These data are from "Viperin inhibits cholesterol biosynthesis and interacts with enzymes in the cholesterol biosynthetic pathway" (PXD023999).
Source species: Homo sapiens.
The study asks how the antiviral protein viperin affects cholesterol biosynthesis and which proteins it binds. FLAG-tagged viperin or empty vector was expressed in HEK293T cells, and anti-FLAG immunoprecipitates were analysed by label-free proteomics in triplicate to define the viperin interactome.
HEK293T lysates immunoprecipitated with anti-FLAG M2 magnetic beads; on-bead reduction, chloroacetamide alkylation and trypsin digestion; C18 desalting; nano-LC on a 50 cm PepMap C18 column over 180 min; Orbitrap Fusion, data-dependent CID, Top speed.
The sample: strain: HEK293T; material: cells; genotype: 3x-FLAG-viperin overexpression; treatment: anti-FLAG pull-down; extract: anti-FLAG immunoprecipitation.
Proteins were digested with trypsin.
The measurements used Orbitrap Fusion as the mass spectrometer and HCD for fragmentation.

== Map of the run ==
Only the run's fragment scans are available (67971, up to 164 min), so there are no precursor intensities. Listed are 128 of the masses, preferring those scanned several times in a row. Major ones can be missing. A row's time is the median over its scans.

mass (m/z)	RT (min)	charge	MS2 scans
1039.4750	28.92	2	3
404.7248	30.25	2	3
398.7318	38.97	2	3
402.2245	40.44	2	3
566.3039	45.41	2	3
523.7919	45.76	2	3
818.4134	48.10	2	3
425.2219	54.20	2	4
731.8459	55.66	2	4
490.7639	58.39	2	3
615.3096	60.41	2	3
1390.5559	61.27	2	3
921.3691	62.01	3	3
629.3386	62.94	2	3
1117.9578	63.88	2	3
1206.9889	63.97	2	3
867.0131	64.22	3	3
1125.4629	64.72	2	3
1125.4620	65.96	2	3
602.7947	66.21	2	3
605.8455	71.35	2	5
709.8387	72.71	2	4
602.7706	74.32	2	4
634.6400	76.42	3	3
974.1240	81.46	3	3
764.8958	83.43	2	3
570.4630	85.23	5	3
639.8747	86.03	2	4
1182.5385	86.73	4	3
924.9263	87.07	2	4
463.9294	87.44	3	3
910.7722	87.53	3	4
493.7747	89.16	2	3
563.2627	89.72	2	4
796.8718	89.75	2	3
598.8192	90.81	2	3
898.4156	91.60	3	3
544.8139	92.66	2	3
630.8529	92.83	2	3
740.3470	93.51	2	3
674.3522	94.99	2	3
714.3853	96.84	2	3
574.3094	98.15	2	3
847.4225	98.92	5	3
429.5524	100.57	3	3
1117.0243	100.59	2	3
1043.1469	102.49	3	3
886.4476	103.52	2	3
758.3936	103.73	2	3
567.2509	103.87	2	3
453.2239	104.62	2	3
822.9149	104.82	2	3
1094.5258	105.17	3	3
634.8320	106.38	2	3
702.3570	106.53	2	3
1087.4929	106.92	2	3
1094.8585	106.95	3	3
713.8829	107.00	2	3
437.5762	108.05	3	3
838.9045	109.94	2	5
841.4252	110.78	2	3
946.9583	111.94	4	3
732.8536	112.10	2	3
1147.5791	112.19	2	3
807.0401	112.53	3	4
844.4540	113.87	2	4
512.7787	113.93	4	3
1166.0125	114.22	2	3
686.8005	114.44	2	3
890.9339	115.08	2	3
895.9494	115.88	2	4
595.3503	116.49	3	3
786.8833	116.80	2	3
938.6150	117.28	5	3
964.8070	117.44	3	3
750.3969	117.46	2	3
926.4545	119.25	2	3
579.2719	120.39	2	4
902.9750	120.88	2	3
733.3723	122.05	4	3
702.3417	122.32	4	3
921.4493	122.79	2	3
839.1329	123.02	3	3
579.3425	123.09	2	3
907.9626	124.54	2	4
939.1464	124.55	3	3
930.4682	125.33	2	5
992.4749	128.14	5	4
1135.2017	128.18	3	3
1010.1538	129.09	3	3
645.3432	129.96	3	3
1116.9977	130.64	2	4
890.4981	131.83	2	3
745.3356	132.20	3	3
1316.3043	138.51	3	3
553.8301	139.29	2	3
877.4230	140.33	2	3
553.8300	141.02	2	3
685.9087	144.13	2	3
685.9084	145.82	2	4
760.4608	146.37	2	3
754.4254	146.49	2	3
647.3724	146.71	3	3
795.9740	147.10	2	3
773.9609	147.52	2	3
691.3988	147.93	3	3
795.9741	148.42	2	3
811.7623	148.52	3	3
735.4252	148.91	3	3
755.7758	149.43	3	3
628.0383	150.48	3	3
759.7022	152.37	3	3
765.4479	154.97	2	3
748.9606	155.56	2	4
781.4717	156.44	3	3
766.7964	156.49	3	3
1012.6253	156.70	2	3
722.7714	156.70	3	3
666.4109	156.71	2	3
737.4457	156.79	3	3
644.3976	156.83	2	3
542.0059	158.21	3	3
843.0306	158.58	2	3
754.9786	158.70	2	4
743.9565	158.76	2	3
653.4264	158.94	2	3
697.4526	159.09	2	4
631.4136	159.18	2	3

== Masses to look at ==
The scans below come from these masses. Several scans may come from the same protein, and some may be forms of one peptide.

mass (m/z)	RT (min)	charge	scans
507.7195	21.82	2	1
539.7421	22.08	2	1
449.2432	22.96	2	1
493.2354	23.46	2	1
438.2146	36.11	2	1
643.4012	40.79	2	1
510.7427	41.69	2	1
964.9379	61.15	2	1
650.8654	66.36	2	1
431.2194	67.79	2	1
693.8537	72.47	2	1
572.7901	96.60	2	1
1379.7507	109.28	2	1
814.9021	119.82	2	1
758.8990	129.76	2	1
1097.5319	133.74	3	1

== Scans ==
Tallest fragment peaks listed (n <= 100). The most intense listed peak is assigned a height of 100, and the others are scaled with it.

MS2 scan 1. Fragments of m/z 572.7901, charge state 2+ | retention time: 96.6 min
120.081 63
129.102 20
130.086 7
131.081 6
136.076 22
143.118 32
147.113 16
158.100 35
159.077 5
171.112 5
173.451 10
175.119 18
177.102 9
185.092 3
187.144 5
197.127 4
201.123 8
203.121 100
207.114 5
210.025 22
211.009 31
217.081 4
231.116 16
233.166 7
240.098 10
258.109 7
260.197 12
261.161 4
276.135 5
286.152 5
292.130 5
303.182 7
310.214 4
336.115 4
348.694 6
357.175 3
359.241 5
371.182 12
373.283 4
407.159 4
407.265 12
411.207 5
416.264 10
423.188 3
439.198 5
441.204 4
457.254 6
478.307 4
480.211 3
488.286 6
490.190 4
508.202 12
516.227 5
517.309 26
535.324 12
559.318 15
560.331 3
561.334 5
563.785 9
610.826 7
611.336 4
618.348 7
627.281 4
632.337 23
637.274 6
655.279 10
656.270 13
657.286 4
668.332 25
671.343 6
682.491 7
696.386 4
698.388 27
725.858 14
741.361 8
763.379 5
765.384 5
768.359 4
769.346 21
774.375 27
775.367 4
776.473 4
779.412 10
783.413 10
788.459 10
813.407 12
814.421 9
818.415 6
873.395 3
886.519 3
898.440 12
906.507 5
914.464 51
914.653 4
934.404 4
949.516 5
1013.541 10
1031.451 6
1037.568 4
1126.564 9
Labelled peaks: y1 +K = 147.11 | y2 +I = 260.20 | y3 +F = 407.27 | y4 +A = 478.31 | y5 +G = 535.32 | y6 +Y = 698.39 | y7 +D = 813.41 | y8 +T = 914.46 | y9 +V = 1013.54 | b2 +MV = 231.12 | y1-18 = 129.10 | y1-17 = 130.09 | a2 = 203.12 | precursor-18^2+ = 563.79 | internal GAF = 276.14 | internal YGA = 292.13 | internal DYGA = 407.16 | internal YGAF = 439.20 | imm. F = 120.08 | imm. Y = 136.08
Candidates, best first:
- MVTDYGAFIK (0.99)

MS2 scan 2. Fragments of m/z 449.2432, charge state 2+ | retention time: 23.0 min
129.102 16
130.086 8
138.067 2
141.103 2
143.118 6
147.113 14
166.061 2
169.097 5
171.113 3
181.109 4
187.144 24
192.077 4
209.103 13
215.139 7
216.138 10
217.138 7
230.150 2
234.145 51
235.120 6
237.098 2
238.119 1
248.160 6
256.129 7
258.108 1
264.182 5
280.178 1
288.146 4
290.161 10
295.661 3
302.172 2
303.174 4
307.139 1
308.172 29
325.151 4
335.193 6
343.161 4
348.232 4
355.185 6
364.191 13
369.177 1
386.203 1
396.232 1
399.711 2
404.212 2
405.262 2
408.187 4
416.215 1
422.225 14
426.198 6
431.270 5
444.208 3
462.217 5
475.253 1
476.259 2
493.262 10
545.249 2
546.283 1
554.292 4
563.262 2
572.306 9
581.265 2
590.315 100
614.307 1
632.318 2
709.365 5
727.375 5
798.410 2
Labelled peaks: y1 +K = 147.11 | y6 = 590.32 | y6^2+ = 295.66 | y7 +H = 727.38 | y7^2+ = 364.19 | y8 +A = 798.41 | y8^2+ = 399.71 | b2 +VA = 171.11 | b3 +H = 308.17 | y1-18 = 129.10 | y1-17 = 130.09 | y6-18 = 572.31 | y7-18 = 709.37 | y7-18^2+ = 355.19 | b3-18 = 290.16 | a2 = 143.12 | a3 = 280.18 | internal AH-28 = 181.11 | internal AH = 209.10
Candidates, best first:
- VAHATAAEK (0.90)

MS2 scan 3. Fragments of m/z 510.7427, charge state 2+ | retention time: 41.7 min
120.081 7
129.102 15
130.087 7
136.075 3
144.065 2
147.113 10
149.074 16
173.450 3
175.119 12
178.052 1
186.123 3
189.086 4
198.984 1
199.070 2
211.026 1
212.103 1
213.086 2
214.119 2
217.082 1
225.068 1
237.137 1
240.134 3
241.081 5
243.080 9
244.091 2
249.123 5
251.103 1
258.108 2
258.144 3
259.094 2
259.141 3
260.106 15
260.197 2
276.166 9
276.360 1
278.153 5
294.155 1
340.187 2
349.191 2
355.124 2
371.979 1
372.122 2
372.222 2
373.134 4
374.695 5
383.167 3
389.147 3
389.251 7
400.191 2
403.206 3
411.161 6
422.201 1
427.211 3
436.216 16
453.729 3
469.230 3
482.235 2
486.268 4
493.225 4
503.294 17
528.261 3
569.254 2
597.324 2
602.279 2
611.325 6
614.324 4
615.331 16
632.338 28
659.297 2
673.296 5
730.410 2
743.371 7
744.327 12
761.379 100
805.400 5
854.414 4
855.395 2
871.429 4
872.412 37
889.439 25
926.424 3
Labelled peaks: y1 +R = 175.12 | y2 +T = 276.17 | y3 +I = 389.25 | y4 +N = 503.29 | y5 +E = 632.34 | y6 +E = 761.38 | y7 +Q = 889.44 | b2 +MQ = 260.11 | b3 +E = 389.15 | y2-17 = 259.14 | y3-17 = 372.22 | y4-17 = 486.27 | y5-18 = 614.32 | y6-18 = 743.37 | y7-18 = 871.43 | y7-17 = 872.41 | y7-18^2+ = 436.22 | b2-17 = 243.08 | b3-17 = 372.12 | internal EE-18 = 241.08 | internal EN = 244.09 | internal QE = 258.11 | internal EE = 259.09 | internal EEN-18 = 355.12 | internal EEN = 373.13
Candidates, best first:
- MQEENITR (0.99)
Likely also present: DTGHVYAMK (2+), giving y1 = 147.11 | b2 = 217.08 | y2 = 278.15 | y3 = 349.19 | b4 = 411.16 | y5 = 611.33 | b6 = 673.30 | y7 = 805.40

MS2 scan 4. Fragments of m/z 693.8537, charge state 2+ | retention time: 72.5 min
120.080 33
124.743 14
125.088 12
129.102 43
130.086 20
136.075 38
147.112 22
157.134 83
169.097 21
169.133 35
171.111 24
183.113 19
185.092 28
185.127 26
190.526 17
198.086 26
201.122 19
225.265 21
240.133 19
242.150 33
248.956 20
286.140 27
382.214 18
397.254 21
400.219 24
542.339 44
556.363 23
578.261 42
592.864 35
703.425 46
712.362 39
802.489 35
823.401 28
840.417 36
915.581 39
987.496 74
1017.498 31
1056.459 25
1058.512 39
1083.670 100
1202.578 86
Labelled peaks: y1 +K = 147.11 | y3 +HL = 397.25 | y6 +DAE = 712.36 | y7 +Q = 840.42 | y8 +F = 987.50 | y9 +A = 1058.51 | y11 +GS = 1202.58 | b2 +AL = 185.13 | b3 +G = 242.15 | b5 +SA = 400.22 | y1-18 = 129.10 | y1-17 = 130.09 | y7-17 = 823.40 | b5-18 = 382.21 | a2 = 157.13 | internal LG = 171.11 | imm. F = 120.08
Candidates, best first:
- ALGSAFQDAEHLK (0.99)

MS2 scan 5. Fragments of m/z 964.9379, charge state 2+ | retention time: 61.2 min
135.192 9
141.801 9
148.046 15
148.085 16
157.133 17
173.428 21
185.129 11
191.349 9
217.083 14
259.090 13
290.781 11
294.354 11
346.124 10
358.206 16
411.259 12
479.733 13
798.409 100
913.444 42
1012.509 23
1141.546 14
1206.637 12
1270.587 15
Labelled peaks: y3 +NPK = 358.21 | y7 = 798.41 | y8 +D = 913.44 | y9 +V = 1012.51 | y10 +E = 1141.55 | y11 +E = 1270.59 | b2 +AI = 185.13 | a2 = 157.13 | internal SE = 217.08 | internal EE = 259.09 | internal SEE = 346.12
Candidates, best first:
- AISEEEEEVDPNTQNPK (0.90)

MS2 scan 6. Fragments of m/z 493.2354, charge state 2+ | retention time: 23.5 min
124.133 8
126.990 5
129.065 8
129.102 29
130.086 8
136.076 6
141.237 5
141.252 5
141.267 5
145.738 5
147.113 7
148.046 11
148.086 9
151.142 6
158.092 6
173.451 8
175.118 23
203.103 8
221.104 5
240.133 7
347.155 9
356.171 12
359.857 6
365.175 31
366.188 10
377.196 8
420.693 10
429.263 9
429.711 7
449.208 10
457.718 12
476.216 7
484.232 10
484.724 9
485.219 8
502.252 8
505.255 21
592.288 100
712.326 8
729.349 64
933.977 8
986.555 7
Labelled peaks: y1 +R = 175.12 | y3 +AM = 377.20 | y4 +Q = 505.26 | y5 +S = 592.29 | y6 +H = 729.35 | y6^2+ = 365.18 | y8^2+ +GQ = 457.72 | b2 +AG = 129.07 | y1-17 = 158.09 | y6-17 = 712.33 | y6-18^2+ = 356.17 | y7-17^2+ = 420.69 | y8-17^2+ = 449.21 | precursor-18^2+ = 484.23 | precursor-17^2+ = 484.72
Candidates, best first:
- AGQHSQAMR (0.99)

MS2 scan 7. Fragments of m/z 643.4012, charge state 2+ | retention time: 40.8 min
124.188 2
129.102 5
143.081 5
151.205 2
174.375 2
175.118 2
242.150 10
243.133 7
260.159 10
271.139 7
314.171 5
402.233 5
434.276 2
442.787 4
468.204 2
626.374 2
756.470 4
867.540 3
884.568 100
Labelled peaks: y1 +R = 175.12 | b8 = 756.47 | b9 +K = 884.57 | b9^2+ = 442.79 | b9-17 = 867.54 | b9-17^2+ = 434.28
Candidates, best first:
- KVIVTGASKGIGR (0.60)

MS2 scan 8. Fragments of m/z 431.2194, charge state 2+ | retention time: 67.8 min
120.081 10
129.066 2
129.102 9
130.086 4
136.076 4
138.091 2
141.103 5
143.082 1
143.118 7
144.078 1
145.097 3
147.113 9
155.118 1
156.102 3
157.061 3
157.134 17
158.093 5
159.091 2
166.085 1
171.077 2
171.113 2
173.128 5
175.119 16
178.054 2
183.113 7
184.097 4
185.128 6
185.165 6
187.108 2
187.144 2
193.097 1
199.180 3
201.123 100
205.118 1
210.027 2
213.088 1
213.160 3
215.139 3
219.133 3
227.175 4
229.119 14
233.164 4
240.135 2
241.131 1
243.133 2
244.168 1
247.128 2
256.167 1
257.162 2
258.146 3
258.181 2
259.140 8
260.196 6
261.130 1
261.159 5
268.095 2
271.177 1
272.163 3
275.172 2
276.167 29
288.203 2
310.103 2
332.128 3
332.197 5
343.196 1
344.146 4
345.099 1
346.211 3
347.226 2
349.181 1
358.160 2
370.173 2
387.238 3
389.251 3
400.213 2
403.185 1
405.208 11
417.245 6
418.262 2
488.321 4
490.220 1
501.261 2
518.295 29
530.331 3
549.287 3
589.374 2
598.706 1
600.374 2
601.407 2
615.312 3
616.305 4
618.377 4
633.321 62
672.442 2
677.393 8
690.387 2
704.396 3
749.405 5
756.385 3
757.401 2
Labelled peaks: y1 +R = 175.12 | y2 +T = 276.17 | y3 +E = 405.21 | y4 +L = 518.30 | y5 +D = 633.32 | b2 +DL = 229.12 | b3 +D = 344.15 | y1-17 = 158.09 | y2-17 = 259.14 | y5-18 = 615.31 | a2 = 201.12 | internal LE-28 = 215.14 | internal LE = 243.13 | internal DLE = 358.16
Candidates, best first:
- DLDLETR (0.98)

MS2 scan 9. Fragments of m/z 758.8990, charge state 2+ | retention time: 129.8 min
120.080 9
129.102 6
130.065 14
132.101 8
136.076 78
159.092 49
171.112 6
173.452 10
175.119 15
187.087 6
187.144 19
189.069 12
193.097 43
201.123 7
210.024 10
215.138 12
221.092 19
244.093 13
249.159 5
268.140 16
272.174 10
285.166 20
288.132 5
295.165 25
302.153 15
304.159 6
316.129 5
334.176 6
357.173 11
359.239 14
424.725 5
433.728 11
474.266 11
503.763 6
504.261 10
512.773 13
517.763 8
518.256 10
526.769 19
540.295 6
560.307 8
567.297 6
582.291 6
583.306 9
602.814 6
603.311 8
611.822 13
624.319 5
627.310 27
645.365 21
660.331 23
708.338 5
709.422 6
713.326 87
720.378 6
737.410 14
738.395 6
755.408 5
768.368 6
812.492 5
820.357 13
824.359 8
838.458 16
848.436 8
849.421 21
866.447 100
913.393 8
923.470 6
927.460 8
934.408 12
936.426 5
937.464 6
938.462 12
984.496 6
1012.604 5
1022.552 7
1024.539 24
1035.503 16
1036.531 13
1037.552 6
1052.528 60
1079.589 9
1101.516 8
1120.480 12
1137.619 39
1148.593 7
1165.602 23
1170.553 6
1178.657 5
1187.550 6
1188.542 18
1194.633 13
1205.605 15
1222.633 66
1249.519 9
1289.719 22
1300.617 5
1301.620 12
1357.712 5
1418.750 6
Labelled peaks: y1 +I = 132.10 | y2 +Y = 295.17 | b2 +QR = 285.17 | b5 +PGQ = 567.30 | b6 +G = 624.32 | b7 +L = 737.41 | b8 +E = 866.45 | b8^2+ = 433.73 | b9 +W = 1052.53 | b9^2+ = 526.77 | b10 +I = 1165.60 | b10^2+ = 583.31 | b11 +G = 1222.63 | b11^2+ = 611.82 | y3-18 = 334.18 | b2-17 = 268.14 | b7-17 = 720.38 | b8-18 = 848.44 | b8-17 = 849.42 | b8-18^2+ = 424.73 | b9-17 = 1035.50 | b9-18^2+ = 517.76 | b9-17^2+ = 518.26 | b10-17 = 1148.59 | b11-17 = 1205.61 | b11-18^2+ = 602.81 | b11-17^2+ = 603.31 | a8 = 838.46 | a10 = 1137.62 | a11 = 1194.63 | internal GL = 171.11 | internal GY-28 = 193.10 | internal GY = 221.09 | internal EW-28 = 288.13 | internal EW = 316.13 | internal PGQGLE = 582.29 | imm. Y = 136.08 | imm. W = 159.09
Candidates, best first:
- QRPGQGLEWIGYI (0.99)

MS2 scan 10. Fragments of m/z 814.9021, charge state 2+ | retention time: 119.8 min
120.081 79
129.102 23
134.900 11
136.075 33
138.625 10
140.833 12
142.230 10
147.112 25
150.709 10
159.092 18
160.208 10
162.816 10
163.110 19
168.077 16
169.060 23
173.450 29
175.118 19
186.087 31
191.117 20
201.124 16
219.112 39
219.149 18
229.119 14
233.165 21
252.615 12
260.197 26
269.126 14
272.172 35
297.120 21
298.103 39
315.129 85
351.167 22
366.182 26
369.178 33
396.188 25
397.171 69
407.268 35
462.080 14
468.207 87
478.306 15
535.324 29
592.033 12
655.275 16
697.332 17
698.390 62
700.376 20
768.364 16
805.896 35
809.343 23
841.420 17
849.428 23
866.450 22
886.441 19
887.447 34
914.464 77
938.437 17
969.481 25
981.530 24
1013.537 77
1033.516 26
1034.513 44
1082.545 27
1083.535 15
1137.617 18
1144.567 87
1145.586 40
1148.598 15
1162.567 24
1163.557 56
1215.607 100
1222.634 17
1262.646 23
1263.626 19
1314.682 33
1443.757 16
Relative to scan 1, the neutral mass is about 484.22 Da heavier. Recurring here: scan 1's y1, y2, y3, y4, y5, y6, y8 and y9.
Labelled peaks: y1 +K = 147.11 | y2 +I = 260.20 | y3 +F = 407.27 | y4 +A = 478.31 | y5 +G = 535.32 | y6 +Y = 698.39 | y8 +TD = 914.46 | y9 +V = 1013.54 | y10 +M = 1144.57 | y11 +A = 1215.61 | y12 +V = 1314.68 | b2 +QG = 186.09 | b3 +E = 315.13 | y1-18 = 129.10 | b2-18 = 168.08 | b2-17 = 169.06 | b3-18 = 297.12 | b3-17 = 298.10 | b4-18 = 396.19 | b4-17 = 397.17 | b5-17 = 468.21 | b7-18 = 697.33 | precursor-18^2+ = 805.90 | internal AF-28 = 191.12 | internal VT = 201.12 | internal AF = 219.11 | internal EV = 229.12 | imm. F = 120.08 | imm. Y = 136.08
Candidates, best first:
- QGEVAMVTDYGAFIK (0.99)

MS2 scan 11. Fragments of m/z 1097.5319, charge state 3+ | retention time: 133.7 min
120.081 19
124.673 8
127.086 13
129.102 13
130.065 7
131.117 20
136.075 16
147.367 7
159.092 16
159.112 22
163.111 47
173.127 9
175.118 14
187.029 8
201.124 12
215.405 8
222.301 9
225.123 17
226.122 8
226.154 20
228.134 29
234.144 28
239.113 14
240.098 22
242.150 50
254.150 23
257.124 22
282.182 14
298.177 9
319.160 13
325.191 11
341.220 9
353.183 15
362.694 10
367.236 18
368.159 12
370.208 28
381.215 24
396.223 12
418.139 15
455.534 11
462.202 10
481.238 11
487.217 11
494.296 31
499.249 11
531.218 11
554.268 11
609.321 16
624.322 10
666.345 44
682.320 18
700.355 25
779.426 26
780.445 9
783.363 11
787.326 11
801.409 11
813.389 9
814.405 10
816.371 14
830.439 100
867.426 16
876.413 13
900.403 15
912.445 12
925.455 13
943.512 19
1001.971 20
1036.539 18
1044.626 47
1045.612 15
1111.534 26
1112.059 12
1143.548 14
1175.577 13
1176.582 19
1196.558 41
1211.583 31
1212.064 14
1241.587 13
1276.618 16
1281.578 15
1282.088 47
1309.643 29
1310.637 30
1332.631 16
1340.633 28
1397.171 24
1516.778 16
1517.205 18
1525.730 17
Labelled peaks: y2 +SK = 234.14 | y3 +F = 381.22 | y4 +L = 494.30 | y5 +D = 609.32 | y6 +G = 666.35 | y7 +L = 779.43 | y9 +EQ = 1036.54 | y10 +C[Carbamidomethyl] = 1196.56 | y11 +I = 1309.64 | y20^2+ = 1111.53 | y22^2+ +AE = 1211.58 | y24^2+ +EE = 1340.63 | y25^2+ +L = 1397.17 | b2 +LQ = 242.15 | b3 +Q = 370.21 | b16^2+ = 876.41 | y1-18 = 129.10 | b2-17 = 225.12 | b3-17 = 353.18 | b4-17 = 481.24 | b24-18^2+ = 1332.63 | internal C[Carbamidomethyl]EQ = 418.14 | internal QQLE = 499.25 | imm. F = 120.08 | y11 isotope = 1310.64
Candidates, best first:
- LQQQLEEAEGRDPQ[Deamidated]GAMVIC[Carbamidomethyl]EQLGDLFSK (0.80)
- LQQQ[Deamidated]LEEAEGRDPQGAMVIC[Carbamidomethyl]EQLGDLFSK (0.05)
Same sequence; the site is what is uncertain.

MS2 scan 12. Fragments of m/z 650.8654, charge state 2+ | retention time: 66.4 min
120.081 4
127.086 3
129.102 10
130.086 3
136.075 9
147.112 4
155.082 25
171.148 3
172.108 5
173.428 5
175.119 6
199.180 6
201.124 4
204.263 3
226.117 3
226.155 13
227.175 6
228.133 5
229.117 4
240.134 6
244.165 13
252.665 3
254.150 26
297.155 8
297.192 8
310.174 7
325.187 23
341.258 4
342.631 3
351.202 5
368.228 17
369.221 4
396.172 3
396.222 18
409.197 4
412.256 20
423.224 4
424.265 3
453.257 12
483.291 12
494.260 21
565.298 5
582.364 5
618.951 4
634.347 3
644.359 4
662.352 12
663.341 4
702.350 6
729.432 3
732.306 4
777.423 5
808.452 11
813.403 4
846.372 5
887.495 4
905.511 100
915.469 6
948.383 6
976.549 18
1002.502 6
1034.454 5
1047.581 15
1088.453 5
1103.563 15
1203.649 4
Labelled peaks: -
Candidates, best first: not identified

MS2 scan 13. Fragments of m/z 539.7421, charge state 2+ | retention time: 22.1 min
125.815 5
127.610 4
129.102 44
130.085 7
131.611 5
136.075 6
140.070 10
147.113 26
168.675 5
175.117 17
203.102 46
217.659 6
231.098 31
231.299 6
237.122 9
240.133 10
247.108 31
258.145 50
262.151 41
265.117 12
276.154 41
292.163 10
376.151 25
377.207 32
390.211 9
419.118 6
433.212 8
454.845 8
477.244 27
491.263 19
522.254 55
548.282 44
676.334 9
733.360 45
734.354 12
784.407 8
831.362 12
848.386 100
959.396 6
Labelled peaks: y1 +R = 175.12 | y2 +S = 262.15 | y3 +Q = 390.21 | y4 +S = 477.24 | y5 +A = 548.28 | y6 +Q = 676.33 | y7 +G = 733.36 | y8 +D = 848.39 | b2 +TE = 231.10 | y8-17 = 831.36 | a2 = 203.10
Candidates, best first:
- TEDGQASQSR (0.99)

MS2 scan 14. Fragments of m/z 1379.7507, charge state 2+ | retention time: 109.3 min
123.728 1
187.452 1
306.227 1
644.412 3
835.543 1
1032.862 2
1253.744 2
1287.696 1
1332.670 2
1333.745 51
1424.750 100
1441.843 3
Labelled peaks: -
Candidates, best first: unknown

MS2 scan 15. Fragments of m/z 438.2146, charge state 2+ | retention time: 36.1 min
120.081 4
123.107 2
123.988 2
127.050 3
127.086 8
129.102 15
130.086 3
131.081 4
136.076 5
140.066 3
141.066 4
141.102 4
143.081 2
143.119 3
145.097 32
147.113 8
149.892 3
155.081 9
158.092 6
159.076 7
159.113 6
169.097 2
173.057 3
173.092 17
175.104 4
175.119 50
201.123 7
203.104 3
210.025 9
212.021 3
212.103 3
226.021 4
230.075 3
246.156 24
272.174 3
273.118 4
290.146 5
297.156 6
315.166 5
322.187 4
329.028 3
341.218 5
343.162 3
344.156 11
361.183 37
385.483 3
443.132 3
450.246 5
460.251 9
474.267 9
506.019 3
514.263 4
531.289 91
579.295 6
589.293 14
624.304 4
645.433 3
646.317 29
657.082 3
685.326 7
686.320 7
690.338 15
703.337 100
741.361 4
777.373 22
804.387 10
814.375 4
Labelled peaks: y1 +R = 175.12 | y2 +D = 290.15 | y3 +A = 361.18 | y4 +L = 474.27 | y5 +G = 531.29 | y6 +D = 646.32 | y7 +G = 703.34 | y8 +T = 804.39 | b2 +AT = 173.09 | y1-17 = 158.09 | y2-17 = 273.12 | y3-17 = 344.16 | y5-17 = 514.26 | y7-18 = 685.33 | b2-18 = 155.08 | b3-18 = 212.10 | a2 = 145.10 | internal TG-28 = 131.08 | internal TG-18 = 141.07 | internal TG = 159.08 | internal GD = 173.06 | internal GDG = 230.08 | internal GDGL = 343.16
Candidates, best first:
- ATGDGLADR (0.99)
Likely also present: VSTEVDAR (2+), giving y2 = 246.16 | y4 = 460.25 | y5 = 589.29 | y6 = 690.34 | y7 = 777.37

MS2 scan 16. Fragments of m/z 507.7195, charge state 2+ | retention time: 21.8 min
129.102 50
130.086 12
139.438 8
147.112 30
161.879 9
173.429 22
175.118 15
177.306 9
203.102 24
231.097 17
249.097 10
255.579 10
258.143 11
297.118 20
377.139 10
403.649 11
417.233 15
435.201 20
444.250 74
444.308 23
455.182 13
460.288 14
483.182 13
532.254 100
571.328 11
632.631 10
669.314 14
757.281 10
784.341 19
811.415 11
Labelled peaks: y1 +K = 147.11 | y3 +C[Carbamidomethyl]Q = 435.20 | y4 +P = 532.25 | y5 +H = 669.31 | y6 +D = 784.34 | b2 +TE = 231.10 | b4 +DH = 483.18 | y1-18 = 129.10 | y1-17 = 130.09 | y2-17 = 258.14 | a2 = 203.10
Candidates, best first:
- TEDHPC[Carbamidomethyl]QK (0.99)

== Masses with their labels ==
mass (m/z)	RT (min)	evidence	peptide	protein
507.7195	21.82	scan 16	TEDHPC[Carbamidomethyl]QK	POLR2I
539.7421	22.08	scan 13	TEDGQASQSR	ZBTB24
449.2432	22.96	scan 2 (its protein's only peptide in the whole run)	VAHATAAEK	MAGEB1 (rests on one peptide)
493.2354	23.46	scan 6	AGQHSQAMR	TONSL
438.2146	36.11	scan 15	ATGDGLADR	AKAP17A
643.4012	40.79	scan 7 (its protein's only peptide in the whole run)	KVIVTGASKGIGR (uncertain)	HSD11B1, if the peptide is right (rests on one peptide)
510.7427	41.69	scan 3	MQEENITR	POLR2E
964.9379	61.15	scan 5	AISEEEEEVDPNTQNPK	HTT
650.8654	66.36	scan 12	unknown	-
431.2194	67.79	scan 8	DLDLETR	TONSL
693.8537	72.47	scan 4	ALGSAFQDAEHLK	TONSL
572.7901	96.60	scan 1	MVTDYGAFIK	ZCCHC17
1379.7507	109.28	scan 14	unknown	-
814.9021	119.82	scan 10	QGEVAMVTDYGAFIK	ZCCHC17
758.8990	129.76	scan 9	QRPGQGLEWIGYI	-
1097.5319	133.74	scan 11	LQQQLEEAEGRDPQ[Deamidated]GAMVIC[Carbamidomethyl]EQLGDLFSK (site uncertain)	TONSL

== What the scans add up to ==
- Scans 1 and 10: 2 peptides of Zinc finger CCHC domain-containing protein 17 (ZCCHC17, Q9NP64). These scans cover residues 20-34 of its 241 residues.
- Scans 4, 6, 8 and 11: 4 peptides of Tonsoku-like protein (TONSL, Q96HA7). These scans cover residues 215-223, 295-323, 648-654 and 1180-1192 of its 1378 residues.